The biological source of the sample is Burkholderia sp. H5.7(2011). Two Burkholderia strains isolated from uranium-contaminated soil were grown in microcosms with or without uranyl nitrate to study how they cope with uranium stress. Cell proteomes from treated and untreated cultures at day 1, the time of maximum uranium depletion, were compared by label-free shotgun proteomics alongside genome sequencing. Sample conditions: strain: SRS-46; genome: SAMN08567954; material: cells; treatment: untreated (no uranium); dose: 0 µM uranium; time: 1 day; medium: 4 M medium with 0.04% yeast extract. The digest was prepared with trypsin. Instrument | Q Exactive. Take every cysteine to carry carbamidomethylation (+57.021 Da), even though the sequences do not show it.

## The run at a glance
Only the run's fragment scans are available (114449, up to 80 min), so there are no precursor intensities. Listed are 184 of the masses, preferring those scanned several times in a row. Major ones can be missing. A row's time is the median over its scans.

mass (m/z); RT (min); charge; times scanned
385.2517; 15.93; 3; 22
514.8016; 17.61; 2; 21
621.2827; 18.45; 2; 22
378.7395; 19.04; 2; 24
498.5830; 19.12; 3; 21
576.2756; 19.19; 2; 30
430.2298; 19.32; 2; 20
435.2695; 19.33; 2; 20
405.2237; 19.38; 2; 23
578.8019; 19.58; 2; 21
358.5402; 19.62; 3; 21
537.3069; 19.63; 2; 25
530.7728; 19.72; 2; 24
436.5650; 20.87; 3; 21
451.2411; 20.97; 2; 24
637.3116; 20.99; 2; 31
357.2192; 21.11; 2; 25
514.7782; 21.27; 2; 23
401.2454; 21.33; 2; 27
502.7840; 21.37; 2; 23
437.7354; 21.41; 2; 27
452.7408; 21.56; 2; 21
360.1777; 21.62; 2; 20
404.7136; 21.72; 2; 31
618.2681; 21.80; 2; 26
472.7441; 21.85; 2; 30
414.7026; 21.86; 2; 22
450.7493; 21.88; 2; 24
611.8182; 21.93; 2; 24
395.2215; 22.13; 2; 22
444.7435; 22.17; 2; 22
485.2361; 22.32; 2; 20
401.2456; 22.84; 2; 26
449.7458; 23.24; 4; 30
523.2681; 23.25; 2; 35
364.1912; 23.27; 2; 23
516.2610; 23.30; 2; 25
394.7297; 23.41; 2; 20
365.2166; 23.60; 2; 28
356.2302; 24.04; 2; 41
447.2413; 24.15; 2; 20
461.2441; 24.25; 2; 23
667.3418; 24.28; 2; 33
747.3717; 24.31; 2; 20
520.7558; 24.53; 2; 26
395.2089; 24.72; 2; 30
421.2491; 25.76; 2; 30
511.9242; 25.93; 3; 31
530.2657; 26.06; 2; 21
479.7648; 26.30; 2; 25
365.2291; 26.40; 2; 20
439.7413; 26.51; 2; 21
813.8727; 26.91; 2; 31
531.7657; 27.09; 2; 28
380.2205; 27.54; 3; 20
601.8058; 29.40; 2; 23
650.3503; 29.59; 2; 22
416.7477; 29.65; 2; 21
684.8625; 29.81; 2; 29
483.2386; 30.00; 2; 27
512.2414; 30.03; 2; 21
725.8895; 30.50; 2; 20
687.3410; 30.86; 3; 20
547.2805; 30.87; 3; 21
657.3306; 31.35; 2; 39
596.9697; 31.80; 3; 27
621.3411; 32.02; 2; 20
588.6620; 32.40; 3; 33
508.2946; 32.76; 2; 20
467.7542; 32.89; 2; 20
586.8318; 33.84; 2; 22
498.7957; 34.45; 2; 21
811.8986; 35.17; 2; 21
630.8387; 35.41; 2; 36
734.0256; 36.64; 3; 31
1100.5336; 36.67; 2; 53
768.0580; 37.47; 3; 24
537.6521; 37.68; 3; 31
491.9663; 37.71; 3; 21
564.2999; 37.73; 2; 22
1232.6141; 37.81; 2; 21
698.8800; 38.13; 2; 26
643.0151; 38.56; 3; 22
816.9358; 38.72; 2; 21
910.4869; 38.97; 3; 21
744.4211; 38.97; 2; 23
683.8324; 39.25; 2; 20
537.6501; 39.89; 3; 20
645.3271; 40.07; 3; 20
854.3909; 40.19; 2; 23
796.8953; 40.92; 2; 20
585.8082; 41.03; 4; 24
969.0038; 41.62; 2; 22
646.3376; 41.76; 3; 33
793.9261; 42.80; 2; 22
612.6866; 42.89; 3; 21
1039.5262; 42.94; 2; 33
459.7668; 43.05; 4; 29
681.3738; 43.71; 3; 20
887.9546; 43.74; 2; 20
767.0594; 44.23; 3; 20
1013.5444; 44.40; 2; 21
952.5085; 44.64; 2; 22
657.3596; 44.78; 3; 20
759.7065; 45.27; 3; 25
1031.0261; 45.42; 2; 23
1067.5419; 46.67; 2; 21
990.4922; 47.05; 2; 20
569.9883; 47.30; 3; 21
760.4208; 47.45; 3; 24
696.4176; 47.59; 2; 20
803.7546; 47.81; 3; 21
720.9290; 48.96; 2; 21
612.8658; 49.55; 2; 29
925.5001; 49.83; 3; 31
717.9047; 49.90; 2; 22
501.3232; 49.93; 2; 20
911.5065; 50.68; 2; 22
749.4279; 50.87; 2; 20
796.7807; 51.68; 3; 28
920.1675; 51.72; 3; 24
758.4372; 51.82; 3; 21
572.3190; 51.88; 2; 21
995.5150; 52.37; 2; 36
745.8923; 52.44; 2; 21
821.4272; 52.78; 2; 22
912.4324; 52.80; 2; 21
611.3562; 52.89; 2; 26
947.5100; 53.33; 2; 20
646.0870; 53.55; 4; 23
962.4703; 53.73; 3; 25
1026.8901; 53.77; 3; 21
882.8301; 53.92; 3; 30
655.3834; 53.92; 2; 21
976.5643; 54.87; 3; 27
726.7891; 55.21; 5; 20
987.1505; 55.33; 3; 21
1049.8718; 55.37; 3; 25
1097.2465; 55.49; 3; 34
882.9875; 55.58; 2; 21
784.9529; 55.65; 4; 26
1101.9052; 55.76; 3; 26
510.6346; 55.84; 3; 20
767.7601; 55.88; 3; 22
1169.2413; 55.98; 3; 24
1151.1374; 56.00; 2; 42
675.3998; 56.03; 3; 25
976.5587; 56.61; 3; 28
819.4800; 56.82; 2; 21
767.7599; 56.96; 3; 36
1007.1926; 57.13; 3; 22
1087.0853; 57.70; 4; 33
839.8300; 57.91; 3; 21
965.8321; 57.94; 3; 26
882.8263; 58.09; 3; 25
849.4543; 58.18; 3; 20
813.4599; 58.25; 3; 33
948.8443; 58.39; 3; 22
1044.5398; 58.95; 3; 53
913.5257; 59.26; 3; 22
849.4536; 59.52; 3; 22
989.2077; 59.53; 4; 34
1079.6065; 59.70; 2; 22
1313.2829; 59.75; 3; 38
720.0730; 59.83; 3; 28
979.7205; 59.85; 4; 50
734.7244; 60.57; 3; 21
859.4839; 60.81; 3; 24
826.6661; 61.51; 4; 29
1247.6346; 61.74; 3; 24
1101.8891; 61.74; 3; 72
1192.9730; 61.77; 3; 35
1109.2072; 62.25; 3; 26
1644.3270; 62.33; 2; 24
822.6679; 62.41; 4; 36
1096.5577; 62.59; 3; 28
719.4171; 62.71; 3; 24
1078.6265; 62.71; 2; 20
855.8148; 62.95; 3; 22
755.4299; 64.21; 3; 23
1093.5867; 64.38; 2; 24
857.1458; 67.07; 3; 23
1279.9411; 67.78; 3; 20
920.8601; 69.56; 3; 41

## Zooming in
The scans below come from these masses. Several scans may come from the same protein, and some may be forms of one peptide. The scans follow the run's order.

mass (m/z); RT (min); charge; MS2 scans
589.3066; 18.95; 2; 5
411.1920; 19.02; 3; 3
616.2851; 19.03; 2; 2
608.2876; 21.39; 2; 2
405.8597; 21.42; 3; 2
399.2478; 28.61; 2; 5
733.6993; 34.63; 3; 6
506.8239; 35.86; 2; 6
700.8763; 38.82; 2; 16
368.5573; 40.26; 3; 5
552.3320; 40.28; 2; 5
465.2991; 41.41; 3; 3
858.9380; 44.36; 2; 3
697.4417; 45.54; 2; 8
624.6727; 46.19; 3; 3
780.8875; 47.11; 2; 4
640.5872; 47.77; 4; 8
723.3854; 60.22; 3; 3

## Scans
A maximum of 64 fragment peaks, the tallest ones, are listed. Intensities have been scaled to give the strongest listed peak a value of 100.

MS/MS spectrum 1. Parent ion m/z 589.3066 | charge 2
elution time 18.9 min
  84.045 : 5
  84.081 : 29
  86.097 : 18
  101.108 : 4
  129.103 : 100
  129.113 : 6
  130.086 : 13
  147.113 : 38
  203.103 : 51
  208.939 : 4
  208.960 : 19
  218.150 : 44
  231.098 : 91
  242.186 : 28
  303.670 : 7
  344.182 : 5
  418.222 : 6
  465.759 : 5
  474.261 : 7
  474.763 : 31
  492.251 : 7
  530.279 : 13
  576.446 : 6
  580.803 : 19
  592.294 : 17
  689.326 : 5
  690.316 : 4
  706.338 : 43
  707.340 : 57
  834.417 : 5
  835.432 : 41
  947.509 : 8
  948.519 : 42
Ranking:
* TELKNTGSEAK (99%)
Assigned peaks: y1 = 147.11; y2 = 218.15; y6 = 592.29; y7 = 706.34; y9 = 947.51; y9²⁺ = 474.26; b2 = 231.10; b3 = 344.18; y1-H2O = 129.10; y1-NH3 = 130.09; a2 = 203.10; int. LK = 242.19; Imm-E-H2O = 84.05; Imm-K-NH3 = 84.08; Imm-L/I = 86.10; Imm-K = 101.11

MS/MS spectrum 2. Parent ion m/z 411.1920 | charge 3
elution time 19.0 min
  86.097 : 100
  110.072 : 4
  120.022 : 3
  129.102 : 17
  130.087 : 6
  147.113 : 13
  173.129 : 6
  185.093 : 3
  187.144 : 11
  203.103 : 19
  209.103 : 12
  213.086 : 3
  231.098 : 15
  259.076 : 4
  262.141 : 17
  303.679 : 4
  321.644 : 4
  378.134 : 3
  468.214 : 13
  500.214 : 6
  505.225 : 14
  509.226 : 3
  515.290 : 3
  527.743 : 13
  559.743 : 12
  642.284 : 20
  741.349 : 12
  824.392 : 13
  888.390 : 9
Ranking:
* ITEM(ox)VHNEDK (99%)
Assigned peaks: y1 = 147.11; y2 = 262.14; y4 = 505.23; y5 = 642.28; y5²⁺ = 321.64; y6 = 741.35; y7 = 888.39; y8²⁺ = 509.23; y9²⁺ = 559.74; y1-H2O = 129.10; y1-NH3 = 130.09; y7-CH4SO = 824.39; y8-H2O²⁺ = 500.21; y9-CH4SO²⁺ = 527.74; a2 = 187.14; int. TE-CO = 203.10; int. TE-H2O = 213.09; int. TE = 231.10; int. TEM(ox) = 378.13; Imm-L/I = 86.10; Imm-H = 110.07

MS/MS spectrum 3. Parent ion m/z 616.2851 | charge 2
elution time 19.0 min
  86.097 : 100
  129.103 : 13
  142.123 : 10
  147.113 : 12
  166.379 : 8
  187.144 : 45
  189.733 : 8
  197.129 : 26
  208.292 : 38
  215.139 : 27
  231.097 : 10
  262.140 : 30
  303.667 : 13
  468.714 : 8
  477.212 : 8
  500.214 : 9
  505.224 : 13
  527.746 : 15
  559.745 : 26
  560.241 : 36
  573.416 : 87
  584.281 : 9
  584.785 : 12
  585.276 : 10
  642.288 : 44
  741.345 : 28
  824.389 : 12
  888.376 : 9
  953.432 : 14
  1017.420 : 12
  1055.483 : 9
Same neutral mass as scan 2, in a different charge state and at about the same time. Recurring here: scan 2's y1, y2, y4, y5, y6, y7 and y9²⁺.
Ranking:
* ITEM(ox)VHNEDK (99%)
Assigned peaks: y1 = 147.11; y2 = 262.14; y4 = 505.22; y5 = 642.29; y6 = 741.35; y7 = 888.38; y8 = 1017.42; y9²⁺ = 559.75; b2 = 215.14; y1-H2O = 129.10; y7-CH4SO = 824.39; y8-CH4SO = 953.43; y8-H2O²⁺ = 500.21; y9-CH4SO²⁺ = 527.75; b2-H2O = 197.13; b8-NH3²⁺ = 477.21; a2 = 187.14; int. TE = 231.10; Imm-L/I = 86.10

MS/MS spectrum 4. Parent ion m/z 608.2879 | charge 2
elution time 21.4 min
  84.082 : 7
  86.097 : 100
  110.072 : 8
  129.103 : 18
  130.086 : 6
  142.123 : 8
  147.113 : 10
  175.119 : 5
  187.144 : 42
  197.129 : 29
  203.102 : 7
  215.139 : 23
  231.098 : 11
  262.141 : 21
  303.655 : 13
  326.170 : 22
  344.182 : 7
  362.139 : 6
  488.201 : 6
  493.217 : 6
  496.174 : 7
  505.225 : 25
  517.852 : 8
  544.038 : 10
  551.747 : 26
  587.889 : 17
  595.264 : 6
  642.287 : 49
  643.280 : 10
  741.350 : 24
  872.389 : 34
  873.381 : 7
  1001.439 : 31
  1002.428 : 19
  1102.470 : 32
Against scan 2, this peptide measures about 15.99 Da lighter. Shared peaks include that scan's y1, y2, y4, y5 and y6. Shifted by that mass, divided by the ion's charge: that scan's y7 to 872.39, y9²⁺ to 551.75.
Ranking:
* ITEMVHNEDK (99%)
Assigned peaks: y1 = 147.11; y2 = 262.14; y4 = 505.23; y5 = 642.29; y6 = 741.35; y7 = 872.39; y8 = 1001.44; y9 = 1102.47; y9²⁺ = 551.75; b2 = 215.14; b3 = 344.18; y1-H2O = 129.10; y1-NH3 = 130.09; y4-NH3 = 488.20; b2-H2O = 197.13; b3-H2O = 326.17; a2 = 187.14; int. TE-CO = 203.10; int. TE = 231.10; int. TEM = 362.14; Imm-K-NH3 = 84.08; Imm-L/I = 86.10; Imm-H = 110.07

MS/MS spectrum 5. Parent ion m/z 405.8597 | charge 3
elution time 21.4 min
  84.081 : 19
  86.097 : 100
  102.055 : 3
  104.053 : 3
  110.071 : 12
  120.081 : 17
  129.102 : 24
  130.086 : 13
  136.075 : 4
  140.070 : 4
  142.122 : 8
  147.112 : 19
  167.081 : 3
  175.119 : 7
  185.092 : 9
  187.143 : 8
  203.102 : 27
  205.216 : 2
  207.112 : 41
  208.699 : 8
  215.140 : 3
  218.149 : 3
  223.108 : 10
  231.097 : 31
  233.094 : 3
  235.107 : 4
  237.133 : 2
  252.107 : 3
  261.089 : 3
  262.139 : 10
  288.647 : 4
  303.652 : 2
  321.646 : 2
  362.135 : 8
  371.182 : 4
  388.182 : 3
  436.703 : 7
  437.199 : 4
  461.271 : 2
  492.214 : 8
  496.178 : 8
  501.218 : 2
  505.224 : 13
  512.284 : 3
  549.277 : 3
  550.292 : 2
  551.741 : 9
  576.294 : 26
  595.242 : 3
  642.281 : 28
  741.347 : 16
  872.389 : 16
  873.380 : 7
Same neutral mass as scan 4, at another charge and at about the same time. The peaks in common include scan 4's b2, y1, y2, y4, y5, y6, y7 and y9²⁺.
Ranking:
* ITEMVHNEDK (99%)
Assigned peaks: y1 = 147.11; y2 = 262.14; y4 = 505.22; y5 = 642.28; y5²⁺ = 321.65; y6 = 741.35; y6²⁺ = 371.18; y7 = 872.39; y7²⁺ = 436.70; y8²⁺ = 501.22; y9²⁺ = 551.74; b2 = 215.14; y1-H2O = 129.10; y1-NH3 = 130.09; y8-H2O²⁺ = 492.21; a2 = 187.14; int. TE-CO = 203.10; int. TE = 231.10; int. EM-CO = 233.09; int. VH = 237.13; int. HN = 252.11; int. EM = 261.09; int. TEM = 362.14; int. HNED = 496.18; Imm-K-NH3 = 84.08; Imm-L/I = 86.10; Imm-E = 102.06; Imm-M = 104.05; Imm-H = 110.07

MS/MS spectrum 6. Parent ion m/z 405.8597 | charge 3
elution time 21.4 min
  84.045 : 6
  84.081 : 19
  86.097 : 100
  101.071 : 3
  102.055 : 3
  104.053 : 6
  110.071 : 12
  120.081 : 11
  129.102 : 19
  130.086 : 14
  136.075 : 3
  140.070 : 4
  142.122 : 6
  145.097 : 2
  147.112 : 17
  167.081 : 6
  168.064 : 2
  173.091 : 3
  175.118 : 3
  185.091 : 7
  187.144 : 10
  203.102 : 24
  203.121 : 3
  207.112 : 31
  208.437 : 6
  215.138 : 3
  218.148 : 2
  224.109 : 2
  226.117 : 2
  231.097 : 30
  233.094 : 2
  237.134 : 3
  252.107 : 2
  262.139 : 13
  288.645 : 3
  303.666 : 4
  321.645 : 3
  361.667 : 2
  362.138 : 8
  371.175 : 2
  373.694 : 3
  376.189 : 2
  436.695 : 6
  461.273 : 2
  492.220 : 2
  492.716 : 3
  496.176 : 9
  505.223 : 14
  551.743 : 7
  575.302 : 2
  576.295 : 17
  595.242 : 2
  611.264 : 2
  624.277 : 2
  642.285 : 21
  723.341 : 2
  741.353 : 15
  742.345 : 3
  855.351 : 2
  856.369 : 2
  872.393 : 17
Same precursor as scan 5 and at about the same time. Recurring here: that scan's y4, y5, y5²⁺, y6, y6²⁺, y7, y7²⁺ and y9²⁺.
Ranking:
* ITEMVHNEDK (99%)
Assigned peaks: y1 = 147.11; y2 = 262.14; y4 = 505.22; y5 = 642.29; y5²⁺ = 321.65; y6 = 741.35; y6²⁺ = 371.18; y7 = 872.39; y7²⁺ = 436.70; y9²⁺ = 551.74; b2 = 215.14; y1-H2O = 129.10; y1-NH3 = 130.09; y5-H2O = 624.28; y6-H2O = 723.34; a2 = 187.14; int. TE-CO = 203.10; int. TE = 231.10; int. VH = 237.13; int. HN = 252.11; int. TEM = 362.14; int. HNED = 496.18; Imm-E-H2O = 84.05; Imm-K-NH3 = 84.08; Imm-L/I = 86.10; Imm-E = 102.06; Imm-M = 104.05; Imm-H = 110.07

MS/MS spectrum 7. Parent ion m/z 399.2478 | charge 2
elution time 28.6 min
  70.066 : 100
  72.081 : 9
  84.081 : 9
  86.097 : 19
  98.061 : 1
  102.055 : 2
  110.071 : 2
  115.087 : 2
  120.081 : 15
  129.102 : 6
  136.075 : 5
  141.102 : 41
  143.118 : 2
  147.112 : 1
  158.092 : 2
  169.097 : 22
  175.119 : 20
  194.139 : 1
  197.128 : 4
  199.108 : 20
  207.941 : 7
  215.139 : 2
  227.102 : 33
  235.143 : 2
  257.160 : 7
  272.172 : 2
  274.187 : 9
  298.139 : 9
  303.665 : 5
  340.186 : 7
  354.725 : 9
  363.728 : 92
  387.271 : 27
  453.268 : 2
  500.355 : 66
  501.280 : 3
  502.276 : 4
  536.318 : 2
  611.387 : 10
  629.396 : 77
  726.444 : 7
Ranking:
* APEIIVR (99%)
Assigned peaks: y1 = 175.12; y2 = 274.19; y3 = 387.27; y4 = 500.36; y5 = 629.40; y6 = 726.44; y6²⁺ = 363.73; b2 = 169.10; b3 = 298.14; y1-NH3 = 158.09; y2-NH3 = 257.16; y5-H2O = 611.39; y6-H2O²⁺ = 354.73; a2 = 141.10; int. PE-CO = 199.11; int. PE = 227.10; int. PEI = 340.19; int. PEII = 453.27; Imm-P = 70.07; Imm-V = 72.08; Imm-L/I = 86.10; Imm-E = 102.06

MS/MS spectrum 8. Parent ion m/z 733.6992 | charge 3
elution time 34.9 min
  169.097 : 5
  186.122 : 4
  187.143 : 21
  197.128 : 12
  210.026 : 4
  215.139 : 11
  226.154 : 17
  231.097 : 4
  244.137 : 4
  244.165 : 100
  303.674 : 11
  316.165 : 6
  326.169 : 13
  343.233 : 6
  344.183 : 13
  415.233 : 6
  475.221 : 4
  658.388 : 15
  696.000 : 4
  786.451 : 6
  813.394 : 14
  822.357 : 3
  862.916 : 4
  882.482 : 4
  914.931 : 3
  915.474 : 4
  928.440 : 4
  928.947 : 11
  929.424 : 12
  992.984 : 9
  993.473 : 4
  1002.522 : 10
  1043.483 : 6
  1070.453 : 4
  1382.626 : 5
Compared with scan 4, this peptide measures about 983.51 Da heavier. Shared peaks include scan 4's b2 and b3. Shifted by that mass, divided by the ion's charge: that scan's y9²⁺ to 1043.48 (y19²⁺ here).
Ranking:
* ITEMVHNEDKSEGAPAFVPK (99%)
Assigned peaks: y2 = 244.17; y3 = 343.23; y6 = 658.39; y8 = 786.45; y10 = 1002.52; y15²⁺ = 813.39; y17²⁺ = 928.44; y18²⁺ = 992.98; y19²⁺ = 1043.48; y19³⁺ = 696.00; b2 = 215.14; b3 = 344.18; b4 = 475.22; y2-H2O = 226.15; b2-H2O = 197.13; b3-H2O = 326.17; a2 = 187.14; int. AP = 169.10; int. TE = 231.10; int. PAF = 316.17; int. PAFV = 415.23

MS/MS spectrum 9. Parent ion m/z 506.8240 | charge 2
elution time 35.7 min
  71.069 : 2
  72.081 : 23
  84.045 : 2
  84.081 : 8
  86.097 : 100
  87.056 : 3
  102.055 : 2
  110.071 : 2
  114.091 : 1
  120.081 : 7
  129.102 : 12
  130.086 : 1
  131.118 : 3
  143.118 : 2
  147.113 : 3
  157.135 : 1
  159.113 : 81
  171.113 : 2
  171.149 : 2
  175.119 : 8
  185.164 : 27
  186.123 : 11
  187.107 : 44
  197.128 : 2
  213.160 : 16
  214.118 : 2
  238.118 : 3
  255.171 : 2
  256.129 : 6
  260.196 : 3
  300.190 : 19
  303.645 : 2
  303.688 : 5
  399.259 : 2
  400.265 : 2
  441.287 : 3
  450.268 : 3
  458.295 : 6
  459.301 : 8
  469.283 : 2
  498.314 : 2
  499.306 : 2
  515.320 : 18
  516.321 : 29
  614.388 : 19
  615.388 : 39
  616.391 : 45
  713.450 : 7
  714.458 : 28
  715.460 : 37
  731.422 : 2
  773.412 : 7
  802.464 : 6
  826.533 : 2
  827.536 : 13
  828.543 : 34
Ranking:
* SVIVVGPTLK (99%)
Assigned peaks: y1 = 147.11; y2 = 260.20; y4 = 458.30; y5 = 515.32; y6 = 614.39; y7 = 713.45; y8 = 826.53; b2 = 187.11; b3 = 300.19; b4 = 399.26; y1-H2O = 129.10; y1-NH3 = 130.09; a2 = 159.11; prec-NH3²⁺ = 498.31; int. VI-CO = 185.16; int. VI = 213.16; int. GPT-H2O = 238.12; int. GPT = 256.13; Imm-V = 72.08; Imm-K-NH3 = 84.08; Imm-L/I = 86.10

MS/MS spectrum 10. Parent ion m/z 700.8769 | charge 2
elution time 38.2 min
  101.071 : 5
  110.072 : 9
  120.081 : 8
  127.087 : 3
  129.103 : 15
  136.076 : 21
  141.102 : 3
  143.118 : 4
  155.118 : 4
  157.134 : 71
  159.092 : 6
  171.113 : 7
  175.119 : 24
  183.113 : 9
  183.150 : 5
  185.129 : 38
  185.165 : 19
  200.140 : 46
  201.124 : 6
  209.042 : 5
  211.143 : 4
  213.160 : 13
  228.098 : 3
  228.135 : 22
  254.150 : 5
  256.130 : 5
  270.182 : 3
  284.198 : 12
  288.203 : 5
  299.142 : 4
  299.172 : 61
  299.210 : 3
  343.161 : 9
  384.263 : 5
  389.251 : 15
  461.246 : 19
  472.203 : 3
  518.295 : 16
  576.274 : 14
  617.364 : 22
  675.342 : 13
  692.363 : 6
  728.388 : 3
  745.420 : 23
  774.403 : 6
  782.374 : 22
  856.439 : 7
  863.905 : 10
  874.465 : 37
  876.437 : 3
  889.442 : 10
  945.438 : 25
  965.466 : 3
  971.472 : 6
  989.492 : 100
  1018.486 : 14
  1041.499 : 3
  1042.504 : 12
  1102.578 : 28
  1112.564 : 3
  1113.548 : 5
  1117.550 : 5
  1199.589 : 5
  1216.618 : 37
Ranking:
* AINIDEQVETLR (99%)
Assigned peaks: y1 = 175.12; y2 = 288.20; y3 = 389.25; y4 = 518.30; y5 = 617.36; y6 = 745.42; y7 = 874.47; y8 = 989.49; y9 = 1102.58; y10 = 1216.62; b2 = 185.13; b3 = 299.17; b10 = 1113.55; y6-NH3 = 728.39; y8-H2O = 971.47; y10-NH3 = 1199.59; a2 = 157.13; prec-NH3²⁺ = 692.36; int. IN-CO = 200.14; int. IN = 228.14; int. NID = 343.16; int. NIDE = 472.20; Imm-Q = 101.07

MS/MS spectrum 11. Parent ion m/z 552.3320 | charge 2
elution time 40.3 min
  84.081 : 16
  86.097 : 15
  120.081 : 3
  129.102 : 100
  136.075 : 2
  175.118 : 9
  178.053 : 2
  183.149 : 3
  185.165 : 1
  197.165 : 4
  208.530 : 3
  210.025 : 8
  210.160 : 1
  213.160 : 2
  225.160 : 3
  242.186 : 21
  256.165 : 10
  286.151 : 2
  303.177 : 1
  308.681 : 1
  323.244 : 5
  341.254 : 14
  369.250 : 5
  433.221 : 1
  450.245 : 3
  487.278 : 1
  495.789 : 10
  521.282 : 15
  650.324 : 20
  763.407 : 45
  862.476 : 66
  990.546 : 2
Ranking:
* LKVLEAFQR (99%)
Assigned peaks: y1 = 175.12; y2 = 303.18; y3 = 450.25; y4 = 521.28; y5 = 650.32; y6 = 763.41; y7 = 862.48; y8²⁺ = 495.79; b2 = 242.19; b3 = 341.25; y2-NH3 = 286.15; y3-NH3 = 433.22; y8-NH3²⁺ = 487.28; b2-NH3 = 225.16; b3-H2O = 323.24; int. VL-CO = 185.17; int. VL = 213.16; Imm-K-NH3 = 84.08; Imm-L/I = 86.10; Imm-F = 120.08

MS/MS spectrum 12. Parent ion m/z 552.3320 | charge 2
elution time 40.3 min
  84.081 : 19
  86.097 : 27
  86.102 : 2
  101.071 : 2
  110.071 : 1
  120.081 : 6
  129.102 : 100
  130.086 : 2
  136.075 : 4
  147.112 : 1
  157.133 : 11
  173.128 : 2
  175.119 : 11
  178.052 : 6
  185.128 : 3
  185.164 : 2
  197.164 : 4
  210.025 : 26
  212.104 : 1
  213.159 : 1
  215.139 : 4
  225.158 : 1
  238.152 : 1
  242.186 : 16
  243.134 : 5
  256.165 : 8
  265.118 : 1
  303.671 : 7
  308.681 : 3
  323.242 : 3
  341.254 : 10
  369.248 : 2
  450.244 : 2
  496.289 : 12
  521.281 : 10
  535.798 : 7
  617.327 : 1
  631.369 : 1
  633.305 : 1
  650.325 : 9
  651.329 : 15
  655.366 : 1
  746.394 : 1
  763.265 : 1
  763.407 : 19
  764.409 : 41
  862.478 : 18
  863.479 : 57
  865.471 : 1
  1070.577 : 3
Same precursor as scan 11 and at about the same time. Recurring here: scan 11's b2, b3, y1, y3, y4, y5, y6 and y7.
Ranking:
* LKVLEAFQR (99%)
Assigned peaks: y1 = 175.12; y3 = 450.24; y4 = 521.28; y5 = 650.33; y6 = 763.41; y7 = 862.48; b2 = 242.19; b3 = 341.25; b2-NH3 = 225.16; b3-H2O = 323.24; Imm-K-NH3 = 84.08; Imm-L/I = 86.10; Imm-Q = 101.07; Imm-F = 120.08

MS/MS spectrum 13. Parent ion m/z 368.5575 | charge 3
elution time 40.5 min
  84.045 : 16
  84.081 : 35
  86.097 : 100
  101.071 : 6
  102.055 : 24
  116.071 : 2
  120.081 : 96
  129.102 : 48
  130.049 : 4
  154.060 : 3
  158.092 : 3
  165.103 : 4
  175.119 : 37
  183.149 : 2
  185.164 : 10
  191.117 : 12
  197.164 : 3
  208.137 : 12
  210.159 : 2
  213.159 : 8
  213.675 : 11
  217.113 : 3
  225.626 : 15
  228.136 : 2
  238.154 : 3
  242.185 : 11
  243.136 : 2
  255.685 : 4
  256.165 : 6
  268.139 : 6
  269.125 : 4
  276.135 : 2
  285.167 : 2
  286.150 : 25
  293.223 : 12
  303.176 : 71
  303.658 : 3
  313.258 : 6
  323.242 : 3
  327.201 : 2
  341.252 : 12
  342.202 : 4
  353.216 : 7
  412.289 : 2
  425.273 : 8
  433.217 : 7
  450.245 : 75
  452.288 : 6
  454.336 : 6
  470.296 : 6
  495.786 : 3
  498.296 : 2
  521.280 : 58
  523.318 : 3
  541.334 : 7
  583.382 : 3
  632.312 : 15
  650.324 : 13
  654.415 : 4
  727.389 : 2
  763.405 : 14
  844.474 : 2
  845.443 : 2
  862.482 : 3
The same neutral mass as scan 11, at another charge and at about the same time. The peaks in common include scan 11's y1, y2, y3, y4, y5, y6, y7 and y8²⁺.
Ranking:
* LKVLEAFQR (99%)
Assigned peaks: y1 = 175.12; y2 = 303.18; y3 = 450.25; y3²⁺ = 225.63; y4 = 521.28; y5 = 650.32; y6 = 763.41; y7 = 862.48; y8²⁺ = 495.79; b2 = 242.19; b3 = 341.25; b4 = 454.34; b5 = 583.38; b6 = 654.42; y1-NH3 = 158.09; y2-H2O = 285.17; y2-NH3 = 286.15; y3-NH3 = 433.22; y3-NH3²⁺ = 217.11; y5-H2O = 632.31; y7-H2O = 844.47; y7-NH3 = 845.44; b3-H2O = 323.24; a3 = 313.26; int. VL-CO = 185.16; int. VL = 213.16; int. FQ = 276.14; int. VLE = 342.20; int. KVLE = 470.30; Imm-E-H2O = 84.05; Imm-K-NH3 = 84.08; Imm-L/I = 86.10; Imm-Q = 101.07; Imm-E = 102.06; Imm-F = 120.08

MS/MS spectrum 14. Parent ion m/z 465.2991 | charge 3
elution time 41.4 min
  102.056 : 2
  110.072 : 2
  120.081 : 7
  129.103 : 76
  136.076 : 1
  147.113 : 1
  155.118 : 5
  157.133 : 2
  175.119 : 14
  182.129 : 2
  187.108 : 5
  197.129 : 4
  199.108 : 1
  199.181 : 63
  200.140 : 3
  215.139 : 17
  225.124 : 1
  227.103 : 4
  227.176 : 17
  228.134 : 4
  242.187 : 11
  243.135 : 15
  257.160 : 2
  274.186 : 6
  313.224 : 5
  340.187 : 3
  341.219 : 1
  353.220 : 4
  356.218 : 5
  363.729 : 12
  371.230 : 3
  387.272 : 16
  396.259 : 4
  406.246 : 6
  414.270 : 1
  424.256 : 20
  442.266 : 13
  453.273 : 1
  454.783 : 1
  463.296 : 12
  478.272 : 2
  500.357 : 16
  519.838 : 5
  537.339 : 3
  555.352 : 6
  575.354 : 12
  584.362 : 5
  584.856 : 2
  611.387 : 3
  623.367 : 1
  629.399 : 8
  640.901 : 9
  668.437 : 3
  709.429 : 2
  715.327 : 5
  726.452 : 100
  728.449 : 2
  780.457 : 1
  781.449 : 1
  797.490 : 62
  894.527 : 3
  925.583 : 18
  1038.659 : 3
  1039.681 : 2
Relative to scan 7, this peptide measures about 596.39 Da heavier. Recurring here: scan 7's y1, y2, y3, y4, y5, y6 and y6²⁺. Moved by the same mass: that scan's b3 to 894.53 (b8 here).
Ranking:
* LLELKAPEIIVR (99%)
Assigned peaks: y1 = 175.12; y2 = 274.19; y3 = 387.27; y4 = 500.36; y5 = 629.40; y6 = 726.45; y6²⁺ = 363.73; y7 = 797.49; y8 = 925.58; y8²⁺ = 463.30; y9 = 1038.66; y9²⁺ = 519.84; y10²⁺ = 584.36; y11²⁺ = 640.90; b2 = 227.18; b3 = 356.22; b6 = 668.44; b8 = 894.53; y2-NH3 = 257.16; y5-H2O = 611.39; y6-NH3 = 709.43; y7-NH3 = 780.46; y8-NH3²⁺ = 454.78; y10-H2O²⁺ = 575.35; a2 = 199.18; int. PE-CO = 199.11; int. KA = 200.14; int. LE-CO = 215.14; int. LE-H2O = 225.12; int. PE = 227.10; int. LK = 242.19; int. LE = 243.14; int. LKA = 313.22; int. PEI = 340.19; int. ELK-H2O = 353.22; int. ELK = 371.23; int. ELKA = 442.27; int. PEII = 453.27; Imm-E = 102.06

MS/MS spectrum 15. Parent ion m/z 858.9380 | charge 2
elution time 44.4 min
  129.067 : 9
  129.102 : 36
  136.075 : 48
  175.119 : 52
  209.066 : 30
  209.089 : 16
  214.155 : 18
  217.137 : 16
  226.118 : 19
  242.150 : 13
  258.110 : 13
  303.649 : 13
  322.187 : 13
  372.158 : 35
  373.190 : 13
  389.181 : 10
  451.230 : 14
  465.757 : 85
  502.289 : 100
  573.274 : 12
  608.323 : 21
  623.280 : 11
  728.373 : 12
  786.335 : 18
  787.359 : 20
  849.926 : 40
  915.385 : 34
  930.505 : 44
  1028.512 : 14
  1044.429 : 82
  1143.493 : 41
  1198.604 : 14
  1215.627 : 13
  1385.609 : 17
Ranking:
* MLQEAVDSLLDNGRR (90%)
Assigned peaks: y1 = 175.12; y4 = 502.29; y8 = 930.51; y8²⁺ = 465.76; y11 = 1215.63; y11²⁺ = 608.32; b3 = 373.19; b5 = 573.27; b7 = 787.36; y9-NH3 = 1028.51; y11-NH3 = 1198.60; y13-NH3²⁺ = 728.37; a2 = 217.14; prec-H2O²⁺ = 849.93; int. LQ-CO = 214.16; int. LQ = 242.15; int. QE = 258.11

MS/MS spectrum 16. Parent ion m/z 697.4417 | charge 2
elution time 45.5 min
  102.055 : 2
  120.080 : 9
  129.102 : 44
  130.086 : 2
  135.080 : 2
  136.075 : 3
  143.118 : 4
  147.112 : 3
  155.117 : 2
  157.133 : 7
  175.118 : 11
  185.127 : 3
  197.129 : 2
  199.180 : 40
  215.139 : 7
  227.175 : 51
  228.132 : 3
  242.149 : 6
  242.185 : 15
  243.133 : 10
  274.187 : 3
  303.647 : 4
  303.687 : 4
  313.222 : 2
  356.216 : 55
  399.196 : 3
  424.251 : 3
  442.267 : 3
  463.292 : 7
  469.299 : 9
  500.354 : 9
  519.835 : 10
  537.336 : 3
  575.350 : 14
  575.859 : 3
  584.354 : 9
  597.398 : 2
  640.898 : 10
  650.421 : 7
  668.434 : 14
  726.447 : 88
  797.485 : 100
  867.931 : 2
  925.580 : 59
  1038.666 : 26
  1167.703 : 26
The same neutral mass as scan 14, in a different charge state, but 4 min later. Recurring here: that scan's y6, y7, y8, y8²⁺, y9, y9²⁺, y10²⁺ and y11²⁺.
Ranking:
* LLELKAPEIIVR (99%)
Assigned peaks: y1 = 175.12; y2 = 274.19; y4 = 500.35; y6 = 726.45; y7 = 797.49; y8 = 925.58; y8²⁺ = 463.29; y9 = 1038.67; y9²⁺ = 519.84; y10 = 1167.70; y10²⁺ = 584.35; y11²⁺ = 640.90; b2 = 227.18; b3 = 356.22; b4 = 469.30; b5 = 597.40; b6 = 668.43; y10-H2O²⁺ = 575.35; b6-H2O = 650.42; a2 = 199.18; int. LE-CO = 215.14; int. LK = 242.19; int. LE = 243.13; int. LKA = 313.22; int. ELKA = 442.27; Imm-E = 102.06

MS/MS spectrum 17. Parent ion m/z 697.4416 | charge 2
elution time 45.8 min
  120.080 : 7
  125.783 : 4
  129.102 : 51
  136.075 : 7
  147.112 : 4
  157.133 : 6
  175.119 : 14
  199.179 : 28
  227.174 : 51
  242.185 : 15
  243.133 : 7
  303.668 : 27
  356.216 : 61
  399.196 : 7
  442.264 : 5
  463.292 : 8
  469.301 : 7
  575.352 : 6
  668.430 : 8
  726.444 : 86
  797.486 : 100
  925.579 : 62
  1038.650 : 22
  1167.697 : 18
The same precursor as scan 16 and at about the same time. Recurring here: that scan's b6, y1, y6, y7, y8, y8²⁺, y9 and y10.
Ranking:
* LLELKAPEIIVR (99%)
Assigned peaks: y1 = 175.12; y6 = 726.44; y7 = 797.49; y8 = 925.58; y8²⁺ = 463.29; y9 = 1038.65; y10 = 1167.70; b2 = 227.17; b3 = 356.22; b4 = 469.30; b6 = 668.43; y10-H2O²⁺ = 575.35; a2 = 199.18; int. LK = 242.19; int. LE = 243.13; int. ELKA = 442.26

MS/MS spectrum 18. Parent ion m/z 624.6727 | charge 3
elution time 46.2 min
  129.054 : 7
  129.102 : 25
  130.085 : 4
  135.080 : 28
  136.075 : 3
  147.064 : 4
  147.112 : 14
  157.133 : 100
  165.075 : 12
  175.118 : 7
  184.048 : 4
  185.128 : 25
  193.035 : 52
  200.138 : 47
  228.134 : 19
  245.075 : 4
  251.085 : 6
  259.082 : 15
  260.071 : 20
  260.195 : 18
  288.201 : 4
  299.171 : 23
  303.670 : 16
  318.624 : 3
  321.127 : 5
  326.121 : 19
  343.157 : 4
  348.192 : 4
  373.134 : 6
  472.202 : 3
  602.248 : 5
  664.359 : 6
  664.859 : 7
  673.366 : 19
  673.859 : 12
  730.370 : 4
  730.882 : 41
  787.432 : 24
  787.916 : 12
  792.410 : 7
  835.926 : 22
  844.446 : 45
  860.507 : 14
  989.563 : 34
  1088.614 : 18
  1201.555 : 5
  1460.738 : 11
Compared with scan 10, the neutral mass is about 471.26 Da heavier. Shared peaks include scan 10's b2 and b3. Shifted by that mass: that scan's y3 to 860.51 (y7 here), y4 to 989.56 (y8 here), y5 to 1088.61 (y9 here), y8 to 1460.74 (y12 here).
Ranking:
* AINIDEQVETLRTELK (99%)
Assigned peaks: y1 = 147.11; y2 = 260.20; y7 = 860.51; y8 = 989.56; y9 = 1088.61; y11²⁺ = 673.37; y12 = 1460.74; y12²⁺ = 730.88; y13²⁺ = 787.43; y14²⁺ = 844.45; b2 = 185.13; b3 = 299.17; y1-H2O = 129.10; y1-NH3 = 130.09; y11-H2O²⁺ = 664.36; y11-NH3²⁺ = 664.86; y14-NH3²⁺ = 835.93; a2 = 157.13; int. IN-CO = 200.14; int. IN = 228.13; int. DE = 245.08; int. NID = 343.16; int. DEQ = 373.13; int. NIDE = 472.20

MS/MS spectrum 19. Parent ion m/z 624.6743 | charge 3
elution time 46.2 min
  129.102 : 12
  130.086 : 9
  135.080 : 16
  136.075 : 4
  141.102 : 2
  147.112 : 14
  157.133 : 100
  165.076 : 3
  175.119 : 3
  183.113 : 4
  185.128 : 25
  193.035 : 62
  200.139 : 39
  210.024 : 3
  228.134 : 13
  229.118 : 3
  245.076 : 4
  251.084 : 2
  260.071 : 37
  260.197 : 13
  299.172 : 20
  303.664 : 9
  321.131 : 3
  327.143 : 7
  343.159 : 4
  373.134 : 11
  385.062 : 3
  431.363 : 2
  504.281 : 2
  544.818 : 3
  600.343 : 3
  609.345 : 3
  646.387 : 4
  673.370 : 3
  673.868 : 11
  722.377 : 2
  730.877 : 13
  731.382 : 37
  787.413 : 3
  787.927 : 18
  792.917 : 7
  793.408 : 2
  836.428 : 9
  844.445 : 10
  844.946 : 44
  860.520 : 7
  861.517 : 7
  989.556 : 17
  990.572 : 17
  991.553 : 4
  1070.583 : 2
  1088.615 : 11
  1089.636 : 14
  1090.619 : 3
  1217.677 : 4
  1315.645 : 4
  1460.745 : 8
Same precursor as scan 18 and at about the same time. The peaks in common include scan 18's y2, y7, y8, y9, y11²⁺, y12, y12²⁺ and y14²⁺.
Ranking:
* AINIDEQVETLRTELK (99%)
Assigned peaks: y1 = 147.11; y2 = 260.20; y5 = 646.39; y7 = 860.52; y8 = 989.56; y9 = 1088.62; y9²⁺ = 544.82; y11²⁺ = 673.37; y12 = 1460.75; y12²⁺ = 730.88; y13²⁺ = 787.41; y14²⁺ = 844.45; b2 = 185.13; b3 = 299.17; y1-H2O = 129.10; y1-NH3 = 130.09; y10-NH3²⁺ = 600.34; y12-NH3²⁺ = 722.38; a2 = 157.13; int. NID = 343.16; int. DEQ = 373.13; y7 iso1 = 861.52

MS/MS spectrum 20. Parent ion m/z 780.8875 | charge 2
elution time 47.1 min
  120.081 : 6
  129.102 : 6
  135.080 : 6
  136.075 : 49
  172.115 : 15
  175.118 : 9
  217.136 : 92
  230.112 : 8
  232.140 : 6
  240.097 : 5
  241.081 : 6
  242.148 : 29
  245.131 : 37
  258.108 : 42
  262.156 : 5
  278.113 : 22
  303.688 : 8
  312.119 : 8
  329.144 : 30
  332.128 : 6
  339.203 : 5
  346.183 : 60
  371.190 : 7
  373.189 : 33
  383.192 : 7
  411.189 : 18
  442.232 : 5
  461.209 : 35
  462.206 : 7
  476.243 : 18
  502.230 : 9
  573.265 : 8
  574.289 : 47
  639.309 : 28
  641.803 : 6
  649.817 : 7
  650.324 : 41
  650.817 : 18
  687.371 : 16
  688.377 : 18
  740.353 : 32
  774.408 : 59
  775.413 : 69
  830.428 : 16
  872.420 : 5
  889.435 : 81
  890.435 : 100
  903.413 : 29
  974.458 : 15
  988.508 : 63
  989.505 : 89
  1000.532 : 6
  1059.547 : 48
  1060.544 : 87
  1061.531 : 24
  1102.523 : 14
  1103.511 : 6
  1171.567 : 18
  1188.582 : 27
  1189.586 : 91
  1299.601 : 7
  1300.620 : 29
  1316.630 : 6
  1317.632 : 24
Compared with scan 15, this peptide measures about 156.10 Da lighter. Shared peaks include that scan's b3, b5 and y1. Moved by the same mass: scan 15's y4 to 346.18 (y3 here), y8 to 774.41 (y7 here), y11 to 1059.55 (y10 here).
Ranking:
* MLQEAVDSLLDNGR (99%)
Assigned peaks: y1 = 175.12; y2 = 232.14; y3 = 346.18; y4 = 461.21; y5 = 574.29; y6 = 687.37; y7 = 774.41; y8 = 889.44; y9 = 988.51; y10 = 1059.55; y11 = 1188.58; y12 = 1316.63; b2 = 245.13; b3 = 373.19; b4 = 502.23; b5 = 573.27; y11-NH3 = 1171.57; y12-NH3 = 1299.60; y12-H2O²⁺ = 649.82; a2 = 217.14; int. QE-CO = 230.11; int. QE-H2O = 240.10; int. LQ = 242.15; int. QE = 258.11; int. QEA = 329.14; int. LQE = 371.19; int. LQEA = 442.23

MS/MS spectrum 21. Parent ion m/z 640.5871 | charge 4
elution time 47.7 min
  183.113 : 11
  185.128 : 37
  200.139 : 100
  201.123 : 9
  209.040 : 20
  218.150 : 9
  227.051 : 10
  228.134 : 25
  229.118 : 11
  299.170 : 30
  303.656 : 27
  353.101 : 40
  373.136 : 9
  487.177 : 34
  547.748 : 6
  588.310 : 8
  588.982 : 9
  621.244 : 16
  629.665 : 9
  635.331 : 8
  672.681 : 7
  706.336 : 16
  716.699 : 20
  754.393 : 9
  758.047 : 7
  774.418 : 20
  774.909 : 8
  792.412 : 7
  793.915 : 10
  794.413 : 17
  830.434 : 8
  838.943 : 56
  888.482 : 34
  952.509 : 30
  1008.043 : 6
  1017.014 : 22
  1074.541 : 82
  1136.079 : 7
Compared with scan 19, the neutral mass is about 687.32 Da heavier. Shared peaks include that scan's b2 and b3. Shifted by that mass, divided by the ion's charge: that scan's y9²⁺ to 888.48 (y16²⁺ here), y11²⁺ to 1017.01 (y18²⁺ here), y12²⁺ to 1074.54 (y19²⁺ here).
Ranking:
* AINIDEQVETLRTELKNTGSEAK (90%)
Assigned peaks: y2 = 218.15; y7 = 706.34; y14²⁺ = 774.42; y15²⁺ = 838.94; y16²⁺ = 888.48; y17²⁺ = 952.51; y17³⁺ = 635.33; y18²⁺ = 1017.01; y19²⁺ = 1074.54; y19³⁺ = 716.70; y20³⁺ = 754.39; y21³⁺ = 792.41; b2 = 185.13; b3 = 299.17; y2-H2O = 200.14; y2-NH3 = 201.12; y15-NH3²⁺ = 830.43; int. IN = 228.13; int. ID = 229.12; int. DEQ = 373.14

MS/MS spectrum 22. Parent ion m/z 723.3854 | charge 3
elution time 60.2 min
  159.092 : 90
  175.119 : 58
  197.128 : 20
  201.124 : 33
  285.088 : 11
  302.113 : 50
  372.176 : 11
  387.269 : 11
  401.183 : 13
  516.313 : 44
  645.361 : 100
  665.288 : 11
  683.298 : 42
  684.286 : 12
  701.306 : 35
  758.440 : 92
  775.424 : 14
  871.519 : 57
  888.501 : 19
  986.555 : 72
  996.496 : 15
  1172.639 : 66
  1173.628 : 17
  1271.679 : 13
Ranking:
* EVENQTPVVWDILEEVIR (99%)
Assigned peaks: y1 = 175.12; y3 = 387.27; y4 = 516.31; y5 = 645.36; y6 = 758.44; y7 = 871.52; y8 = 986.56; y9 = 1172.64; y10 = 1271.68; b6 = 701.31; b9 = 996.50; b6-H2O = 683.30; b6-NH3 = 684.29; a2 = 201.12; int. PV = 197.13; int. WD = 302.11; int. LEE = 372.18; int. VWD = 401.18; Imm-W = 159.09

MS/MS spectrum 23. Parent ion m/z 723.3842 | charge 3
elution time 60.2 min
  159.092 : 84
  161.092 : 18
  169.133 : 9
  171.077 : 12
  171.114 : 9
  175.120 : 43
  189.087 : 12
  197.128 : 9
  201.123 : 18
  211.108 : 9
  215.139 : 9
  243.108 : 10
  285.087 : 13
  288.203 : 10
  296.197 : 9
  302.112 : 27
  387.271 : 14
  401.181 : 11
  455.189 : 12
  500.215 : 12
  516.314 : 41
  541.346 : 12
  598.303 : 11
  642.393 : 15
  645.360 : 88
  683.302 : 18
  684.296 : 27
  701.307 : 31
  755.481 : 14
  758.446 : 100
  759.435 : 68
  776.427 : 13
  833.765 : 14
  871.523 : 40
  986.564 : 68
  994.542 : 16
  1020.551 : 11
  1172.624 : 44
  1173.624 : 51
Same precursor as scan 22 and at about the same time. The peaks in common include scan 22's y1, y3, y4, y5, y6, y7, y8 and y9.
Ranking:
* EVENQTPVVWDILEEVIR (99%)
Assigned peaks: y1 = 175.12; y2 = 288.20; y3 = 387.27; y4 = 516.31; y5 = 645.36; y6 = 758.45; y7 = 871.52; y8 = 986.56; y9 = 1172.62; b6 = 701.31; y13-NH3²⁺ = 776.43; b2-H2O = 211.11; b6-H2O = 683.30; b6-NH3 = 684.30; a2 = 201.12; int. PV-CO = 169.13; int. PV = 197.13; int. NQ = 243.11; int. PVV = 296.20; int. WD = 302.11; int. VWD = 401.18; Imm-W = 159.09; y9 iso1 = 1173.62

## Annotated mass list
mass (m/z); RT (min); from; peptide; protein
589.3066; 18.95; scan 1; TELKNTGSEAK; rpoC
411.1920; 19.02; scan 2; ITEM(ox)VHNEDK; rpoC
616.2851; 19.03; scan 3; ITEM(ox)VHNEDK; rpoC
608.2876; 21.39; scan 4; ITEMVHNEDK; rpoC
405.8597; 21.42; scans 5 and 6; ITEMVHNEDK; rpoC
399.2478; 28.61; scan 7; APEIIVR; rpoC
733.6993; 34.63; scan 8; ITEMVHNEDKSEGAPAFVPK; rpoC
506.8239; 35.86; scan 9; SVIVVGPTLK; rpoC
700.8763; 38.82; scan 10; AINIDEQVETLR; rpoC
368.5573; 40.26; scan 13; LKVLEAFQR; rpoC
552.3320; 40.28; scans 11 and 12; LKVLEAFQR; rpoC
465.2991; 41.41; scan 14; LLELKAPEIIVR; rpoC
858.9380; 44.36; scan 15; MLQEAVDSLLDNGRR; rpoC
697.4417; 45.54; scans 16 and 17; LLELKAPEIIVR; rpoC
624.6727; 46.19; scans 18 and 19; AINIDEQVETLRTELK; rpoC
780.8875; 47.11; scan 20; MLQEAVDSLLDNGR; rpoC
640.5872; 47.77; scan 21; AINIDEQVETLRTELKNTGSEAK; rpoC
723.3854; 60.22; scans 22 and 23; EVENQTPVVWDILEEVIR; rpoC

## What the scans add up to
- Scans 1, 2, 3, 4, 5, 6, 7, 8, 9, 10, 11, 12, 13, 14, 15, 16, 17, 18, 19, 20, 21, 22 and 23: 13 peptides of DNA-directed RNA polymerase subunit beta' (rpoC, A0A2S8I1R0, Burkholderia cepacia). These scans cover residues 191-213, 221-229, 282-293, 298-312, 353-362, 400-417 and 552-571 of its 1415 residues.